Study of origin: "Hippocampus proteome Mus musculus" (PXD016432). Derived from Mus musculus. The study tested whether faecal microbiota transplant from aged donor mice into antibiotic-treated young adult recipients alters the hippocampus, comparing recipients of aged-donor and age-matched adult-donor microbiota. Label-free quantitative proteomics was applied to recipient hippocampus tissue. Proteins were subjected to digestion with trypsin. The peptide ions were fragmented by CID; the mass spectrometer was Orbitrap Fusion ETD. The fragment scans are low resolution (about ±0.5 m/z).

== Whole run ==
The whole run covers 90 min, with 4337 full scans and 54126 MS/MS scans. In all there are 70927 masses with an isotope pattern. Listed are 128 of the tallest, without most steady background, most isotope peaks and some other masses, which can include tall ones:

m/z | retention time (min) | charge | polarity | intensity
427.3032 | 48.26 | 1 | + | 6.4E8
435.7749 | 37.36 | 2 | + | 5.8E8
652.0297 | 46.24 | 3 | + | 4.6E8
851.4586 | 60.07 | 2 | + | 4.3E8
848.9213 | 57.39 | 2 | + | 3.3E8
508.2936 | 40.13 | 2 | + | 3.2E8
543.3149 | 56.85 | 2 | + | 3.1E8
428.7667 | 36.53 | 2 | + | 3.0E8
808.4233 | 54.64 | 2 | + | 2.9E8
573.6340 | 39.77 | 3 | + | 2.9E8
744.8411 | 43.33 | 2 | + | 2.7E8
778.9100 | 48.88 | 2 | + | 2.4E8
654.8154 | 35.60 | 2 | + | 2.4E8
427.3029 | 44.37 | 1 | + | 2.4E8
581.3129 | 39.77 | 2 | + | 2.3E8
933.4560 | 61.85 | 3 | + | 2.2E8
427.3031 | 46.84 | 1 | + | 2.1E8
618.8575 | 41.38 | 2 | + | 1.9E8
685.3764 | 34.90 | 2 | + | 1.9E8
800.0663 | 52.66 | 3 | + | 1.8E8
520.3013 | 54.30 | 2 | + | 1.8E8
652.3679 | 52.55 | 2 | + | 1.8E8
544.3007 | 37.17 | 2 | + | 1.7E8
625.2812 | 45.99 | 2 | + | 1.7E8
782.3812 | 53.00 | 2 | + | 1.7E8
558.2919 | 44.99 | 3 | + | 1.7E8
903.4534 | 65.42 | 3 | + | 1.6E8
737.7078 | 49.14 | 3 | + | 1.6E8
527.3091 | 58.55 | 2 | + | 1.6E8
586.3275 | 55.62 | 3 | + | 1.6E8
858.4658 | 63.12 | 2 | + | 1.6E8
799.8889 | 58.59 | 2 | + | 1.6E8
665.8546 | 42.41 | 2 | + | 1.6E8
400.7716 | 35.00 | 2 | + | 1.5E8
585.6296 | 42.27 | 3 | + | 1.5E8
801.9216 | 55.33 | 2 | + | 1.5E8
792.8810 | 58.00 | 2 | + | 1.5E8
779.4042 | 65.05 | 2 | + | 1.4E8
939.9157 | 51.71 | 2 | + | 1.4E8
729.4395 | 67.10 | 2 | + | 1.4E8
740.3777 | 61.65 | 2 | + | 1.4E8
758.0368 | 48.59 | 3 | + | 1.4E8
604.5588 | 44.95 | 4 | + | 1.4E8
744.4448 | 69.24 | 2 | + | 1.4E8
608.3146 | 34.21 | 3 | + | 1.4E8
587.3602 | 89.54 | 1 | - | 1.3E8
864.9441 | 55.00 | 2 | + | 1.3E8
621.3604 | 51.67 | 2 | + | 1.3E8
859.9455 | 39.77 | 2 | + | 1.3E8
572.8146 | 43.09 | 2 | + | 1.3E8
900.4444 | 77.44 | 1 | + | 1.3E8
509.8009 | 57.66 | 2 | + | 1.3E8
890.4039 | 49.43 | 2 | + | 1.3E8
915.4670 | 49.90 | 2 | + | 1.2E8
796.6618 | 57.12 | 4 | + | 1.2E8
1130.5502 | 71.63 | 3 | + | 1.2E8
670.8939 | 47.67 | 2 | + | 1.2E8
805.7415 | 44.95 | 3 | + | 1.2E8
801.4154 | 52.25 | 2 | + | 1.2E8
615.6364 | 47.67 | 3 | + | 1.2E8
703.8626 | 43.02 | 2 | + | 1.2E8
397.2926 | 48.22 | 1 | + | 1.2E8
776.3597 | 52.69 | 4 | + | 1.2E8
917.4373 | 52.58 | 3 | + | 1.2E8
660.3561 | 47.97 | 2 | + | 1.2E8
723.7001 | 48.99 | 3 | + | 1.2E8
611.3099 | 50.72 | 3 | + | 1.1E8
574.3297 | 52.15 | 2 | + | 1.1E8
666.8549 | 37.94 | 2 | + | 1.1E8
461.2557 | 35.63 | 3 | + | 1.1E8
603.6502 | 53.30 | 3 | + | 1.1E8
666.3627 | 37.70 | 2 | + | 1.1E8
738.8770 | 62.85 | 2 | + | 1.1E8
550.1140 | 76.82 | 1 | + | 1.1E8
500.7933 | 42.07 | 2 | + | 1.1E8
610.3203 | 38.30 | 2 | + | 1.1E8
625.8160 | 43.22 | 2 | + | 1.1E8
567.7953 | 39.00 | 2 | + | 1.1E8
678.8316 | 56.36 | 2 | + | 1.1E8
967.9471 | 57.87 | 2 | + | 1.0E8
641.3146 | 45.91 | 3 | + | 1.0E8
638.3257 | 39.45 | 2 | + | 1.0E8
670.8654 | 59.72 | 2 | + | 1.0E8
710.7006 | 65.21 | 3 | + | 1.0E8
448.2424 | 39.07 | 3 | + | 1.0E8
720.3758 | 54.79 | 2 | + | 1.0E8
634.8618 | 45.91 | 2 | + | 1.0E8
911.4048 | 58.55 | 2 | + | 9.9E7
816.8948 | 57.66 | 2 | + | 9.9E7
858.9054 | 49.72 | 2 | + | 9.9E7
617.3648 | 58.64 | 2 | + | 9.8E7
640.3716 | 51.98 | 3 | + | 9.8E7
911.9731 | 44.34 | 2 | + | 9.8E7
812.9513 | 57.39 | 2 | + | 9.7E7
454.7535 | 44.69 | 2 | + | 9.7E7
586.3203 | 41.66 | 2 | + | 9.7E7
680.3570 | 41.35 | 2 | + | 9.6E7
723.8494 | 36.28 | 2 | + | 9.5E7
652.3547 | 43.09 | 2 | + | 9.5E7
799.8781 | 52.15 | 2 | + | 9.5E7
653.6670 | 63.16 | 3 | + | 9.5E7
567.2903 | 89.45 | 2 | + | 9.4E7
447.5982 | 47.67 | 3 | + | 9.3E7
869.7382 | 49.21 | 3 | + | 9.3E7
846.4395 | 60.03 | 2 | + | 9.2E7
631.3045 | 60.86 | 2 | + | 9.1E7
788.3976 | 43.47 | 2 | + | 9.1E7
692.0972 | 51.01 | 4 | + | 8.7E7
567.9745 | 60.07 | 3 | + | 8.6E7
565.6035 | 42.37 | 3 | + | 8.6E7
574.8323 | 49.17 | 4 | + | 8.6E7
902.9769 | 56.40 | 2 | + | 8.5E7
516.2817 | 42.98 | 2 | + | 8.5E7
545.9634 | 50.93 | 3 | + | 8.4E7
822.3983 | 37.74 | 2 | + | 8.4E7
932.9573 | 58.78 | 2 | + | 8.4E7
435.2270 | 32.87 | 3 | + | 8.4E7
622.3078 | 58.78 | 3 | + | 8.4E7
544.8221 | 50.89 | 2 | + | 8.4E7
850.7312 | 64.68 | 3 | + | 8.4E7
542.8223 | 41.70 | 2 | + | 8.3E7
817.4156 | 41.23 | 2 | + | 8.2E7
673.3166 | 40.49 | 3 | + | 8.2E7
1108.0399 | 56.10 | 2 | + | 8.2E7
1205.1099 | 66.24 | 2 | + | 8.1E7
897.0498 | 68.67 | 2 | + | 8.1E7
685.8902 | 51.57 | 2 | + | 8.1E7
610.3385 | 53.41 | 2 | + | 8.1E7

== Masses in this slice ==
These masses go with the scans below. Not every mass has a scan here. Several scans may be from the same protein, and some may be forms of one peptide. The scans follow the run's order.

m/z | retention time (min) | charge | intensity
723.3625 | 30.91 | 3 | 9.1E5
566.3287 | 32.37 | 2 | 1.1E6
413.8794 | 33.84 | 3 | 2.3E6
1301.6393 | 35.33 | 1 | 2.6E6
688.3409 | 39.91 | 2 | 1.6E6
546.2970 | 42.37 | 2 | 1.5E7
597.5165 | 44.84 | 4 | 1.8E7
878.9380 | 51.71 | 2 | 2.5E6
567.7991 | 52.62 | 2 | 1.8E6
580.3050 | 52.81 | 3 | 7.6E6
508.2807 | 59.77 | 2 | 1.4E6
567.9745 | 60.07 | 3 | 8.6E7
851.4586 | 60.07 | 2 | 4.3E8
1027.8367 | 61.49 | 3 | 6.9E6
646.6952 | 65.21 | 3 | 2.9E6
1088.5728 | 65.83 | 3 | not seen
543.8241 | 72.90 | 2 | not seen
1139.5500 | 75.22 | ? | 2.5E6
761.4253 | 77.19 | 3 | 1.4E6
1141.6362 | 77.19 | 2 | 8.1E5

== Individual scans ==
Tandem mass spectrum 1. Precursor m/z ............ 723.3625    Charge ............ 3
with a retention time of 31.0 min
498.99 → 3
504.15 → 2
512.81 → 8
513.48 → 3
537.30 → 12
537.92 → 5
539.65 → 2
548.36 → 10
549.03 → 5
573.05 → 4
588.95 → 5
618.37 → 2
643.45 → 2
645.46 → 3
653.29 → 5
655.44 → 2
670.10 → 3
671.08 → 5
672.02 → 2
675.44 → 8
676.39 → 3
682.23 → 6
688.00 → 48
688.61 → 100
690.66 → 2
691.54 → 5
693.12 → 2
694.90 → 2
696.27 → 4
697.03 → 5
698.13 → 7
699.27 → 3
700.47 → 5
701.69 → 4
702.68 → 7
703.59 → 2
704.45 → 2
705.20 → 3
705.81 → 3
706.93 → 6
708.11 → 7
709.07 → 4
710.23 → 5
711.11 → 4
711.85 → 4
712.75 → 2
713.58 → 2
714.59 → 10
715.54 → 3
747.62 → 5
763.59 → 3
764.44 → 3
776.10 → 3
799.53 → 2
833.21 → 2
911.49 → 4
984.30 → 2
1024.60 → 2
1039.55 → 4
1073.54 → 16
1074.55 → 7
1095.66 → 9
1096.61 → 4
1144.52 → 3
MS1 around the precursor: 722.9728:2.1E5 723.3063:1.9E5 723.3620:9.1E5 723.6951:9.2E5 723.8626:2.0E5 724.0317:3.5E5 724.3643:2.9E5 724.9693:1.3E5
Assigned peaks: y7 = 618.37, y8 = 675.44, y12 = 1073.54, y12^2+ = 537.30, y13 = 1144.52, b6 = 643.45, b7 = 714.59, b10 = 1024.60, b11 = 1095.66, b11^2+ = 548.36, y8 M+1 = 676.39, b7 M+1 = 715.54, y12 M+1 = 1074.55, b11 M+1 = 1096.61
Possible identities:
1. [Carbamidomethyl]-IKTDGAAPNVAPSDVGGGGGTNR, 0.30

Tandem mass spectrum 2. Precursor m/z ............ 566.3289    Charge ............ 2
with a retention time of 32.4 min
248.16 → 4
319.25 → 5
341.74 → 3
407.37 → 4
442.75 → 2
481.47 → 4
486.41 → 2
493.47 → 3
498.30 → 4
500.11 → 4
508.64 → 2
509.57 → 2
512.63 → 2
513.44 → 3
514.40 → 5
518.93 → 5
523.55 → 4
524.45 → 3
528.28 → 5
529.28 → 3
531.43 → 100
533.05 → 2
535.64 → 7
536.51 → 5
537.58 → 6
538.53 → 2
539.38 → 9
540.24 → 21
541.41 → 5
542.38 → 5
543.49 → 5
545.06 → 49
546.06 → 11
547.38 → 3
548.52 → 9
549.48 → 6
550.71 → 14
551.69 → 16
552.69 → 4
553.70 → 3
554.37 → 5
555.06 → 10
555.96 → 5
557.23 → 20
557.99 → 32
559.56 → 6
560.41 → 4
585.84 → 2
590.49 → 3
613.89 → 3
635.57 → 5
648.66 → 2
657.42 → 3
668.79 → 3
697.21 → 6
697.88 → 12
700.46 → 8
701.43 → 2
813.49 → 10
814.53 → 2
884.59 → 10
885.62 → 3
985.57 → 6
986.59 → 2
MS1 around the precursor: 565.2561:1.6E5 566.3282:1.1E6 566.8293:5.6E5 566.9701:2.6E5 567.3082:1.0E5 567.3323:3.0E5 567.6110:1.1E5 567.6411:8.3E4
Assigned peaks: y2 = 248.16, y3 = 319.25, y6 = 590.49, b5 = 542.38, b7 = 700.46, b8 = 813.49, b9 = 884.59, b10 = 985.57, y5-NH3 = 486.41, a5 = 514.40, prec-H2O^2+ = 557.23, b7 M+1 = 701.43, b9 M+1 = 885.62, b10 M+1 = 986.59
Possible identities:
1. [Carbamyl]-RTAAVSAIATK, 0.50

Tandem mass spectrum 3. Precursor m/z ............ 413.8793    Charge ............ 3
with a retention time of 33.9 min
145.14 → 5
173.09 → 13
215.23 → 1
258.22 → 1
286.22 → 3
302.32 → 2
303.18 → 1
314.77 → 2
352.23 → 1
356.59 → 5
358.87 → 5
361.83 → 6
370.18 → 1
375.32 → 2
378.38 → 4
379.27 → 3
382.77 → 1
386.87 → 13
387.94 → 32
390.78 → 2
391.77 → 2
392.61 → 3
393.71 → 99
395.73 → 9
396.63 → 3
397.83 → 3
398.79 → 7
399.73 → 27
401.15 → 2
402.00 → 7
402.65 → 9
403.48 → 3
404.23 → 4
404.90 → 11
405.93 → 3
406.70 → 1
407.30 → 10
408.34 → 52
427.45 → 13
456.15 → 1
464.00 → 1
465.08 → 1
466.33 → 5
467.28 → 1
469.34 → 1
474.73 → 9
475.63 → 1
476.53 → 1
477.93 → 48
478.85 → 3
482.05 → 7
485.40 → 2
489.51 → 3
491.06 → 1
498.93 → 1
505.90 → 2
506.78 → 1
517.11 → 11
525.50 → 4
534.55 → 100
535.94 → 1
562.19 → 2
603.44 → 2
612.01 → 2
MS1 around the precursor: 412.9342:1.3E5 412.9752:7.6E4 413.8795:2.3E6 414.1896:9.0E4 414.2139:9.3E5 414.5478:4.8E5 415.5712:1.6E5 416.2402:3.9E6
Assigned peaks: y3 = 466.33, y5^2+ = 358.87, y6^2+ = 427.45, y7^2+ = 477.93, y8^2+ = 534.55, b1 = 173.09, b6^2+ = 387.94, a1 = 145.14, prec-H2O^3+ = 408.34, y3 M+1 = 467.28
Possible identities:
1. [Carbamyl]-EITHIHYQR, 0.85

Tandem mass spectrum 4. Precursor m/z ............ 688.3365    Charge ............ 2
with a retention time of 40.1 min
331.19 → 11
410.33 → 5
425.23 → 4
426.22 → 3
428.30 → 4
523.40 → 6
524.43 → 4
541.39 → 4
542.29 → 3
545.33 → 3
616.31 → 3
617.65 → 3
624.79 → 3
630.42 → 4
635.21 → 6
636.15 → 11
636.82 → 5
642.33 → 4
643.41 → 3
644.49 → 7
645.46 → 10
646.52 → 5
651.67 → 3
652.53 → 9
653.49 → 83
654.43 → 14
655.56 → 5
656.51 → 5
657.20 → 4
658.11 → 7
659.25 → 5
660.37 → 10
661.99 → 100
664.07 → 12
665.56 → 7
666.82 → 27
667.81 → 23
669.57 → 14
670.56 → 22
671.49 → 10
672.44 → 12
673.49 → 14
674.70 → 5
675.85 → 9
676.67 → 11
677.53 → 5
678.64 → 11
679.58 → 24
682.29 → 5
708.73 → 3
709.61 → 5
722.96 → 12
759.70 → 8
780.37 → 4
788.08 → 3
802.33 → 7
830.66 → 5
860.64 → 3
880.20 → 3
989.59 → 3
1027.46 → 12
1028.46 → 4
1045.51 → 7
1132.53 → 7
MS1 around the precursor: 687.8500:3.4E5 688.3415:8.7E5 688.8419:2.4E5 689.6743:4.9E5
Assigned peaks: y3 = 331.19, y5 = 545.33, y6 = 660.37, y9 = 989.59, b10 = 1045.51, b11 = 1132.53, y6-H2O = 642.33, b10-H2O = 1027.46, prec-H2O^2+ = 679.58
Possible identities:
1. [Carbamyl]-GSAQESLDTISPK, 0.30

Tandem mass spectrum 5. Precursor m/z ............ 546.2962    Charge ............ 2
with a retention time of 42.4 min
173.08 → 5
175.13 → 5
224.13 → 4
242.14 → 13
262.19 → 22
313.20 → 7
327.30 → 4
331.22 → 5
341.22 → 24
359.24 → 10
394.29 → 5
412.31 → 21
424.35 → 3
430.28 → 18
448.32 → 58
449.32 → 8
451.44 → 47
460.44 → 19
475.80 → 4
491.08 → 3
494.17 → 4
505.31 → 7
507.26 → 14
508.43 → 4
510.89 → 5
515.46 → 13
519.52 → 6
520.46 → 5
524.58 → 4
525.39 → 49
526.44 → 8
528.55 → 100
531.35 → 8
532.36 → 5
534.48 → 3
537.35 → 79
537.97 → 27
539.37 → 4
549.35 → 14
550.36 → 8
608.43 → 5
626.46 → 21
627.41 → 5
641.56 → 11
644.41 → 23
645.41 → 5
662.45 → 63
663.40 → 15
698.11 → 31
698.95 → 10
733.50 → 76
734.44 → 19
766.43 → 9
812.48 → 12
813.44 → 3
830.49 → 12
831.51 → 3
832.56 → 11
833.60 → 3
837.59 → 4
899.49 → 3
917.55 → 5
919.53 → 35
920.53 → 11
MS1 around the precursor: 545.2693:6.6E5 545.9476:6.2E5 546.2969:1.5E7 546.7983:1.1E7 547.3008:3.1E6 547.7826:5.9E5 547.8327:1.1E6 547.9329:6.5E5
Assigned peaks: y1 = 175.13, y2 = 262.19, y3 = 448.32, y4 = 549.35, y5 = 662.45, y6 = 733.50, y7 = 832.56, y8 = 919.53, y8^2+ = 460.44, y9^2+ = 510.89, b2 = 173.08, b4 = 359.24, b5 = 430.28, b7 = 644.41, b8 = 830.49, b9 = 917.55, y4-H2O = 531.35, y8-H2O^2+ = 451.44, b3-H2O = 242.14, b4-H2O = 341.22, b5-H2O = 412.31, b6-H2O = 525.39, b7-H2O = 626.46, b8-H2O = 812.48, b9-H2O = 899.49, a4 = 331.22, prec-H2O^2+ = 537.35, y3 M+1 = 449.32, b6-H2O M+1 = 526.44, b7-H2O M+1 = 627.41, y5 M+1 = 663.40, y6 M+1 = 734.44, b8-H2O M+1 = 813.44, b8 M+1 = 831.51, y7 M+1 = 833.60, y8 M+1 = 920.53
Possible identities:
1. ATSVALTWSR, 0.99

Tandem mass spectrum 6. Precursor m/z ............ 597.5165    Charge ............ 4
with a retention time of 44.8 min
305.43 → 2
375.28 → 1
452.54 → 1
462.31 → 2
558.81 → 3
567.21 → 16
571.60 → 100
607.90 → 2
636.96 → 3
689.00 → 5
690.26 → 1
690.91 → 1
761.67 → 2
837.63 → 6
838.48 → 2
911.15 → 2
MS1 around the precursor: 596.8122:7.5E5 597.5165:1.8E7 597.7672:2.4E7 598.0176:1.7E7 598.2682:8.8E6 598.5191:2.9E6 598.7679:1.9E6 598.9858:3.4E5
Assigned peaks: y4 = 462.31
Possible identities:
1. [Carbamidomethyl]-AFVHWYVGEGMEEGEFSEAR, 0.25
2. AFVHWYVGEGM[Carbamidomethyl]EEGEFSEAR, 0.05
The site of the modification is ambiguous.

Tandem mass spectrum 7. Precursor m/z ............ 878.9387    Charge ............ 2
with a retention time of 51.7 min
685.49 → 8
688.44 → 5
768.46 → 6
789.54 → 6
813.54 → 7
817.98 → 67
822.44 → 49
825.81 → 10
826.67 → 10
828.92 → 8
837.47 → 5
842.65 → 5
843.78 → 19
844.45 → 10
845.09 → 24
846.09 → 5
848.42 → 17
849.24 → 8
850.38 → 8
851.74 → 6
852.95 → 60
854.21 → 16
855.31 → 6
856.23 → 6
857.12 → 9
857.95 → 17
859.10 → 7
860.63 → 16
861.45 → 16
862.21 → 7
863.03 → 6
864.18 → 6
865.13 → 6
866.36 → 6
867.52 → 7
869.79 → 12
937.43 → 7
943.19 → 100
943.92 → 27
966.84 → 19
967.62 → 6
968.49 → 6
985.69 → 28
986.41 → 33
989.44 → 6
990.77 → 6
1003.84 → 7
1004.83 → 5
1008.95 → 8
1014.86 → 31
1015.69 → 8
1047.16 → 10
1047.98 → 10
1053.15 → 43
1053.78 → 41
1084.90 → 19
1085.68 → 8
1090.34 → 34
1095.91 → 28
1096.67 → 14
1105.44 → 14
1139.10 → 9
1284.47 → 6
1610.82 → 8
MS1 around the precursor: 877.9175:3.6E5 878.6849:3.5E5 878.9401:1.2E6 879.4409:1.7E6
Assigned peaks: y6 = 688.44, y7 = 789.54, y8 = 860.63, y9 = 989.44, y16^2+ = 828.92, b8 = 768.46, b16 = 1610.82, prec-H2O^2+ = 869.79
Possible identities:
1. [Carbamyl]-GPDGLTALEATDNQAIK, 0.40

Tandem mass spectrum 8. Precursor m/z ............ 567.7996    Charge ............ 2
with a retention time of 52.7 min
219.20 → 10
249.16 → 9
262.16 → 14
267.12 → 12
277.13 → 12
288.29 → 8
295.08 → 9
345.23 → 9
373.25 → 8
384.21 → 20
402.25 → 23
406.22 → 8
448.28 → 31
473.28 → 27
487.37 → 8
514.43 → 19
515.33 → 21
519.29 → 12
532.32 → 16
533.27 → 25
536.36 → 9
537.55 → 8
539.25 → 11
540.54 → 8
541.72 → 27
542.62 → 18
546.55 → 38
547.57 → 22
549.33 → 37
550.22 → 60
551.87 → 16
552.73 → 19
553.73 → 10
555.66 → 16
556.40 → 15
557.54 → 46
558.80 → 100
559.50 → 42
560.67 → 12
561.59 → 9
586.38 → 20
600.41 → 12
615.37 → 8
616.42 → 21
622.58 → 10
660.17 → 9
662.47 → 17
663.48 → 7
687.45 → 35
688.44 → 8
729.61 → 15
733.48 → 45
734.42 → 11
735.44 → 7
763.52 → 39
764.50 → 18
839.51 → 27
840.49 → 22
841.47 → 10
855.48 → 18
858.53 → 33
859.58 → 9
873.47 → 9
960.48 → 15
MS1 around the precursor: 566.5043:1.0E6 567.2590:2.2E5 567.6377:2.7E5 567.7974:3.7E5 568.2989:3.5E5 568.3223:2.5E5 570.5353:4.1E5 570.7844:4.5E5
Against scan 5, the neutral mass is about 43.01 Da heavier. Shared peaks include that scan's y2, y3, y4, y5 and y6. Shifted by that mass: that scan's b4 to 402.25, b5 to 473.28, b7 to 687.45, b8 to 873.47, b9 to 960.48.
Assigned peaks: y2 = 262.16, y3 = 448.28, y4 = 549.33, y5 = 662.47, y6 = 733.48, b4 = 402.25, b5 = 473.28, b6 = 586.38, b7 = 687.45, b8 = 873.47, b9 = 960.48, y4-NH3 = 532.32, b4-H2O = 384.21, b8-H2O = 855.48, prec-H2O^2+ = 558.80, y5 M+1 = 663.48, b7 M+1 = 688.44, y6 M+1 = 734.42
Possible identities:
1. [Carbamyl]-ATSVALTWSR, 0.80

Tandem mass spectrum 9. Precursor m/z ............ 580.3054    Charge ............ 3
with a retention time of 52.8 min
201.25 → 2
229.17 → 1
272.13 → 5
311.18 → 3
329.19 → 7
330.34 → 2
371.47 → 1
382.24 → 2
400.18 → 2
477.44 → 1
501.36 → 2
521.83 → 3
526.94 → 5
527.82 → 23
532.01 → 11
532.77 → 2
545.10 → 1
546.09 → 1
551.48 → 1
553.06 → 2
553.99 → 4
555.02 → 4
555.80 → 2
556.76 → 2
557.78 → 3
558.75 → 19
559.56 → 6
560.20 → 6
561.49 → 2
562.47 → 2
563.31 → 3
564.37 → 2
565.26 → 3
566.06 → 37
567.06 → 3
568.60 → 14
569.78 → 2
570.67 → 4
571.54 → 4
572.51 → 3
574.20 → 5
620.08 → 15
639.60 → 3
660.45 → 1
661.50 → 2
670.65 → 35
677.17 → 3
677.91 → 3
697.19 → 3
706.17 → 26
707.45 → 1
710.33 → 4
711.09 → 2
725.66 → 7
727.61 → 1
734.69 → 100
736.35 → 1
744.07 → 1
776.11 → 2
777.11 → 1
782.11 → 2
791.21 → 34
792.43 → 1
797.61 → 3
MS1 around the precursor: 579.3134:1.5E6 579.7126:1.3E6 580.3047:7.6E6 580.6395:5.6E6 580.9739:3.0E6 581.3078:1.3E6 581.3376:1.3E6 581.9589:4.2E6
Assigned peaks: y9^2+ = 526.94, y10^2+ = 620.08, y11^2+ = 670.65, y12^2+ = 706.17, y13^2+ = 734.69, y14^2+ = 791.21, y14^3+ = 527.82, b2 = 272.13, b3 = 329.19, b4 = 400.18, b3-H2O = 311.18
Possible identities:
1. [Carbamyl]-DLGATWVVLGHSERR, 0.80

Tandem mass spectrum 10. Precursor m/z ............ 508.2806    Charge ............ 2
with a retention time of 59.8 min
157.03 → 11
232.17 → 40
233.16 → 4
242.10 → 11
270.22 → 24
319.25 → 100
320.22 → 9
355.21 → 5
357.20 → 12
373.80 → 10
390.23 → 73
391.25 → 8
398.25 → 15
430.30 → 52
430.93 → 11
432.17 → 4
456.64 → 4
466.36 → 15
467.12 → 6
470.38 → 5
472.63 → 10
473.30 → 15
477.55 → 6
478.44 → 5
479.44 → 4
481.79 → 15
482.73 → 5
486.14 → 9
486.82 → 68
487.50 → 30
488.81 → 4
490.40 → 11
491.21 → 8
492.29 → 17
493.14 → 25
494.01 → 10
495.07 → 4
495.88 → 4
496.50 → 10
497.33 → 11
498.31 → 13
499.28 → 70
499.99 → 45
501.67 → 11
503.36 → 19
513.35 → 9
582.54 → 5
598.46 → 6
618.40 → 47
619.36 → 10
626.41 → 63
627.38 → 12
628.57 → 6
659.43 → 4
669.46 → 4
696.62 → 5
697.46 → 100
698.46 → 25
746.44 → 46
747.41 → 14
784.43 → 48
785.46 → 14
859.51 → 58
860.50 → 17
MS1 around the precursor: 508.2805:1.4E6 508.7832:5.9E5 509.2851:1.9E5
Assigned peaks: y2 = 232.17, y3 = 319.25, y4 = 390.23, y5 = 487.50, y7^2+ = 357.20, b6 = 626.41, b7 = 697.46, b8 = 784.43, b2-H2O = 157.03, b4-H2O = 398.25, a6 = 598.46, a7 = 669.46, prec-H2O^2+ = 499.28, y4 M+1 = 391.25, b6 M+1 = 627.38, b7 M+1 = 698.46, b8 M+1 = 785.46
Possible identities:
1. SSQLLPASGR, 0.25
2. QGRAGRASGR, 0.15
Different peptides fit this precursor.

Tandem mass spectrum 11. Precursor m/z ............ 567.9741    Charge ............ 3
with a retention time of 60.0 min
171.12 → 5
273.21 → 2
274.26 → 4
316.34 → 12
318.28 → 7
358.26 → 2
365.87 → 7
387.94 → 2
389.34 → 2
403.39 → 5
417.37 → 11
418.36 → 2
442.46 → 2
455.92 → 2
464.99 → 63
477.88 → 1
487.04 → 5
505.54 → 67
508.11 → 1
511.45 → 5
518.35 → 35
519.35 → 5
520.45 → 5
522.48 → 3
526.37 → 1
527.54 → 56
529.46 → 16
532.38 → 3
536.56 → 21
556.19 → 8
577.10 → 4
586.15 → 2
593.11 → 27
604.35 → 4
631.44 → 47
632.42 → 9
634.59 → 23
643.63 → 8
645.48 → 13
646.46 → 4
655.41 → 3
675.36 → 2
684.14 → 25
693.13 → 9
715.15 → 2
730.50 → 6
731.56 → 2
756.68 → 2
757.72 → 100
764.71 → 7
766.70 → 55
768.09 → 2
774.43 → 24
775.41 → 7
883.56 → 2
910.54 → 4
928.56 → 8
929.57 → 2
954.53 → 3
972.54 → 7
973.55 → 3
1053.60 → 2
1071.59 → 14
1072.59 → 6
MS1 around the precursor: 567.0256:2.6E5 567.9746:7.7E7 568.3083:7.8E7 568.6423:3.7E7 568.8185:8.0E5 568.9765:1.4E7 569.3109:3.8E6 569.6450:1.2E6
Assigned peaks: y2 = 274.26, y3 = 403.39, y4 = 518.35, y5 = 631.44, y5^2+ = 316.34, y6 = 730.50, y6^2+ = 365.87, y8 = 928.56, y8^2+ = 464.99, y9^2+ = 529.46, y11^2+ = 643.63, y12^2+ = 693.13, y13^2+ = 766.70, b2 = 171.12, b3 = 318.28, b4 = 417.37, b5 = 532.38, b6 = 645.48, b7 = 774.43, b7^2+ = 387.94, b9 = 972.54, b9^2+ = 487.04, b10 = 1071.59, b10^2+ = 536.56, b11^2+ = 593.11, b13^2+ = 715.15, b14^2+ = 764.71, y8-H2O = 910.54, y8-H2O^2+ = 455.92, y9-H2O^2+ = 520.45, y11-H2O^2+ = 634.59, y12-H2O^2+ = 684.14, b9-H2O = 954.53, b10-H2O^2+ = 527.54, a4 = 389.34, b4 M+1 = 418.36, y4 M+1 = 519.35, y5 M+1 = 632.42, b6 M+1 = 646.46, y6 M+1 = 731.56, b7 M+1 = 775.41, y8 M+1 = 929.57, b9 M+1 = 973.55, b10 M+1 = 1072.59
Possible identities:
1. AVFVDLEPTVIDEVR, 0.99

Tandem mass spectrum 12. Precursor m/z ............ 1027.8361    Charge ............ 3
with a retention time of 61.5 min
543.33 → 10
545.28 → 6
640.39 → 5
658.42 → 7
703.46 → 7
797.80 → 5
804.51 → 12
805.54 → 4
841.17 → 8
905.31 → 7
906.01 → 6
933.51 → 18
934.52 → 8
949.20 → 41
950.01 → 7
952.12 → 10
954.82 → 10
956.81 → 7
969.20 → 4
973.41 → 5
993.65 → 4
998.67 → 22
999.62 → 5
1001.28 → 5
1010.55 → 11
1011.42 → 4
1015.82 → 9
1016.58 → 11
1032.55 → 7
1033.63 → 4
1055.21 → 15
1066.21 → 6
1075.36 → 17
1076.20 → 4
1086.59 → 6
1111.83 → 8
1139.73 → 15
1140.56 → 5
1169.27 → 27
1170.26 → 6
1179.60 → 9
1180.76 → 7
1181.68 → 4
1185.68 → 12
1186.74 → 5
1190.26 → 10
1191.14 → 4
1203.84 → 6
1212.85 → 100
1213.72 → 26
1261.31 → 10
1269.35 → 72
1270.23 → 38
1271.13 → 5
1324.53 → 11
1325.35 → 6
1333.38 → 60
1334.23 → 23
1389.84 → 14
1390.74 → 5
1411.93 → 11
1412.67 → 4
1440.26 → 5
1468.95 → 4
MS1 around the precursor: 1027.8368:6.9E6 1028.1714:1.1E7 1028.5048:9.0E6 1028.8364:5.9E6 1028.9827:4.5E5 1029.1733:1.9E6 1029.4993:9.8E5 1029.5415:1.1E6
Assigned peaks: y5 = 543.33, y6 = 703.46, y7 = 804.51, y8 = 933.51, y9 = 1032.55, y10 = 1179.60, y14^2+ = 841.17, y16^2+ = 949.20, y17^2+ = 998.67, y18^2+ = 1055.21, y19^2+ = 1111.83, y20^2+ = 1169.27, y21^2+ = 1212.85, y22^2+ = 1269.35, y23^2+ = 1333.38, y24^2+ = 1389.84, y25^2+ = 1440.26, b5 = 545.28, b6 = 658.42, b9 = 973.41, b10 = 1086.59, b11 = 1185.68, b17^2+ = 952.12, b19^2+ = 1075.36, b20^2+ = 1139.73, b21^2+ = 1190.26, b25^2+ = 1411.93, b6-H2O = 640.39, b18-H2O^2+ = 1016.58, b22-H2O^2+ = 1261.31, y7 M+1 = 805.54, y8 M+1 = 934.52, y9 M+1 = 1033.63, y10 M+1 = 1180.76, b11 M+1 = 1186.74
Possible identities:
1. SDTLQISDLLVSESREEFVETC[Carbamidomethyl]PGELK, 0.99

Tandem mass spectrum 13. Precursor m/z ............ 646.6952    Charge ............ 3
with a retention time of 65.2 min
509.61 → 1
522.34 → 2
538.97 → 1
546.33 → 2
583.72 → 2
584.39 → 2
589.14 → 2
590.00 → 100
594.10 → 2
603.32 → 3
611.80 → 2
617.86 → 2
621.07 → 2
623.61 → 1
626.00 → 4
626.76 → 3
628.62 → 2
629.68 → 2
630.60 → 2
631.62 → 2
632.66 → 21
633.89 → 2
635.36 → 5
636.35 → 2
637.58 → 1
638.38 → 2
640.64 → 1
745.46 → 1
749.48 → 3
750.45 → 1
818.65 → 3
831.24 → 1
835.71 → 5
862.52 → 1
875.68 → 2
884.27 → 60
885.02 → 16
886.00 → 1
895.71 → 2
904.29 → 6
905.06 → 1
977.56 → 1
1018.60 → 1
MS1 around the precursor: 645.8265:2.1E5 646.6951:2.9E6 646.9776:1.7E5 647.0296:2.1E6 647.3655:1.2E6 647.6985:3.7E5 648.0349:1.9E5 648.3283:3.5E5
Assigned peaks: y5 = 635.36, y6 = 749.48, y15^2+ = 835.71, y16^2+ = 884.27, y16^3+ = 590.00, b16^2+ = 904.29, y11-H2O^2+ = 621.07, y5 M+1 = 636.35, y6 M+1 = 750.45
Possible identities:
1. [Carbamyl]-KPPAKDPLADLNIKDFL, 0.85

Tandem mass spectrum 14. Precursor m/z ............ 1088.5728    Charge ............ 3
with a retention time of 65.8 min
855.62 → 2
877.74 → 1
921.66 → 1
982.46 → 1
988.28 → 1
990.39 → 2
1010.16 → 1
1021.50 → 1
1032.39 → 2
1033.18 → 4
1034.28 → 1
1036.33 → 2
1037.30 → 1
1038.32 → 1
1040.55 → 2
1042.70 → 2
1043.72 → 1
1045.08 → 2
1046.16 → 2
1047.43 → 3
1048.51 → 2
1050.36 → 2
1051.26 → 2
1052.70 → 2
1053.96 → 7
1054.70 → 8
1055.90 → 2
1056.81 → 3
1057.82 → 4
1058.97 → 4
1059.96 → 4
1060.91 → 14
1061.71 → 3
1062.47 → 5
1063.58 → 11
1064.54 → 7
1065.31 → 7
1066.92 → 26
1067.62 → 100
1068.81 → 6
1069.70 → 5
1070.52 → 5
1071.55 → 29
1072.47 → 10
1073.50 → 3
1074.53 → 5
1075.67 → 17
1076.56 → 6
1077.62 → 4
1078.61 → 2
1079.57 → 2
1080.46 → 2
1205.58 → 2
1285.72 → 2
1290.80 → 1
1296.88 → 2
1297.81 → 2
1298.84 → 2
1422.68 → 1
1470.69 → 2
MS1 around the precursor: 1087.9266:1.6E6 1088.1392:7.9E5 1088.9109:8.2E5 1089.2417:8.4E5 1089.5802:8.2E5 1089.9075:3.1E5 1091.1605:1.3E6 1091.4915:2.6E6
Assigned peaks: no assignments
Possible identities: not identified

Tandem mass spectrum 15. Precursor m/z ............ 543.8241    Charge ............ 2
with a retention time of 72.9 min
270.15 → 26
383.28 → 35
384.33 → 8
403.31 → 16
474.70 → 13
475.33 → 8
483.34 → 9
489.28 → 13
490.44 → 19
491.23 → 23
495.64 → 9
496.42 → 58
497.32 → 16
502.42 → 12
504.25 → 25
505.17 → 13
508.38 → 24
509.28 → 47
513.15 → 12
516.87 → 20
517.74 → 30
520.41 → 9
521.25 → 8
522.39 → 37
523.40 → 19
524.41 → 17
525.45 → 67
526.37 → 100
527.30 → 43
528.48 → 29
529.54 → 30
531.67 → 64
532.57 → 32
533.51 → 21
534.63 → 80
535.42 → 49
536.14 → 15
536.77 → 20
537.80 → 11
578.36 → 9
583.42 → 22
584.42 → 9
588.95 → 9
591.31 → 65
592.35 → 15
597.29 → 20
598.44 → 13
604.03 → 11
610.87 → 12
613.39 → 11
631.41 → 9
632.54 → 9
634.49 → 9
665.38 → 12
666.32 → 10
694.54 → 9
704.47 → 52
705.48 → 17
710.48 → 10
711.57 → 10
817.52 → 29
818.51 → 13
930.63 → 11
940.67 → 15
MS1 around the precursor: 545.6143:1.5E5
Assigned peaks: y4 = 504.25, y5 = 591.31, y6 = 704.47, y7 = 817.52, y8 = 930.63, b2 = 270.15, b3 = 383.28, b4 = 496.42, b5 = 583.42, b6-H2O = 694.54, prec-H2O^2+ = 534.63, b3 M+1 = 384.33, b4 M+1 = 497.32, b5 M+1 = 584.42, y5 M+1 = 592.35, y6 M+1 = 705.48, y7 M+1 = 818.51
Possible identities:
1. [Carbamyl]-ILLISEDLK, 0.90

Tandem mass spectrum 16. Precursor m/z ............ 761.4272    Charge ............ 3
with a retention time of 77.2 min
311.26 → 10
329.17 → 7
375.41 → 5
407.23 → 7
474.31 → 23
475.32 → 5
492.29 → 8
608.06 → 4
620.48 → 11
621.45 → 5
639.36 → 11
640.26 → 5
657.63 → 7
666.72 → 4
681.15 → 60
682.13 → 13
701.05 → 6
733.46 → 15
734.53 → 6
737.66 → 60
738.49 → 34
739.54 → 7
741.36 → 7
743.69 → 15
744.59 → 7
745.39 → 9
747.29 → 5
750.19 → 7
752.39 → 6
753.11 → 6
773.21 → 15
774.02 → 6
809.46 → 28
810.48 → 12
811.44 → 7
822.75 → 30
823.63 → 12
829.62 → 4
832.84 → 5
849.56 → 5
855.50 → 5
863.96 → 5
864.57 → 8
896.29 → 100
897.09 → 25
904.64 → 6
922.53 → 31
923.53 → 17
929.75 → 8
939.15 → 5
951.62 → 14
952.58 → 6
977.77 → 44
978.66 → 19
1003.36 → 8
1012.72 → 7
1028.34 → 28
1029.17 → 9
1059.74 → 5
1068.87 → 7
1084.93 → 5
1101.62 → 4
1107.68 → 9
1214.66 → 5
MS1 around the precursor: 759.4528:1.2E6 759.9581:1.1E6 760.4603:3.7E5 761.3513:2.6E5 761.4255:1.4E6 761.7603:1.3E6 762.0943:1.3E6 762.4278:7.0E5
Assigned peaks: y3 = 407.23, y5 = 620.48, y6 = 733.46, y7 = 864.57, y8 = 951.62, y10 = 1107.68, y13^2+ = 681.15, y14^2+ = 737.66, y15^2+ = 773.21, y16^2+ = 822.75, y17^2+ = 896.29, y18^2+ = 977.77, y19^2+ = 1028.34, b3 = 329.17, b4 = 492.29, b5 = 639.36, b7 = 809.46, b8 = 922.53, b4-H2O = 474.31, b12-H2O = 1214.66, b14-H2O^2+ = 701.05, b4-H2O M+1 = 475.32, y5 M+1 = 621.45, b5 M+1 = 640.26, y6 M+1 = 734.53, b7 M+1 = 810.48, b8 M+1 = 923.53, y8 M+1 = 952.58
Possible identities:
1. [Carbamyl]-ALTYFVALPGVGVSMLNVFLK, 0.85

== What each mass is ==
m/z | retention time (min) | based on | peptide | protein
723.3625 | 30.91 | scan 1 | [Carbamidomethyl]-IKTDGAAPNVAPSDVGGGGGTNR (only a guess) | Cntn1, if the peptide is right
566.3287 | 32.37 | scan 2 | [Carbamyl]-RTAAVSAIATK (only a guess) | Crym, if the peptide is right
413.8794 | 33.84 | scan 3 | [Carbamyl]-EITHIHYQR | Cntn1
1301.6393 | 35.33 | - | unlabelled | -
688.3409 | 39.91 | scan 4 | [Carbamyl]-GSAQESLDTISPK (only a guess) | Map2, if the peptide is right
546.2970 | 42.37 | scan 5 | ATSVALTWSR | Cntn1
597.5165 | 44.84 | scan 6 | [Carbamidomethyl]-AFVHWYVGEGMEEGEFSEAR (only a guess) | Tuba1a (or a close relative), if the peptide is right
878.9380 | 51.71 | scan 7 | [Carbamyl]-GPDGLTALEATDNQAIK (only a guess) | Mtpn, if the peptide is right
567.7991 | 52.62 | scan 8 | [Carbamyl]-ATSVALTWSR (uncertain) | Cntn1, if the peptide is right
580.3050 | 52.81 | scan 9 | [Carbamyl]-DLGATWVVLGHSERR (uncertain) | Tpi1, if the peptide is right
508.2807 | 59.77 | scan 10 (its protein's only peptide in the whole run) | SSQLLPASGR (only a guess) | Npas2, if the peptide is right (rests on one peptide)
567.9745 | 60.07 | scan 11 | AVFVDLEPTVIDEVR | Tuba1a (or a close relative)
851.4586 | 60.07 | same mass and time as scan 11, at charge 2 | AVFVDLEPTVIDEVR | Tuba1a (or a close relative)
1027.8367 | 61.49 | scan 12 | SDTLQISDLLVSESREEFVETC[Carbamidomethyl]PGELK | Map2
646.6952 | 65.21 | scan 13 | [Carbamyl]-KPPAKDPLADLNIKDFL | Snap91
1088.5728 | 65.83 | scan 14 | unlabelled | -
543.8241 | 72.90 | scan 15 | [Carbamyl]-ILLISEDLK | Ppid
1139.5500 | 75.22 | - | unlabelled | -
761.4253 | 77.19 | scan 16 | [Carbamyl]-ALTYFVALPGVGVSMLNVFLK | Cox6a1
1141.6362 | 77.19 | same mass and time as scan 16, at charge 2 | [Carbamyl]-ALTYFVALPGVGVSMLNVFLK | Cox6a1

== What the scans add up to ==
- Scans 3 and 5: 2 peptides of Contactin-1 (Cntn1, P12960). These scans cover residues 552-560 and 619-628 of its 1020 residues. Scans 1 and 8 may belong here too.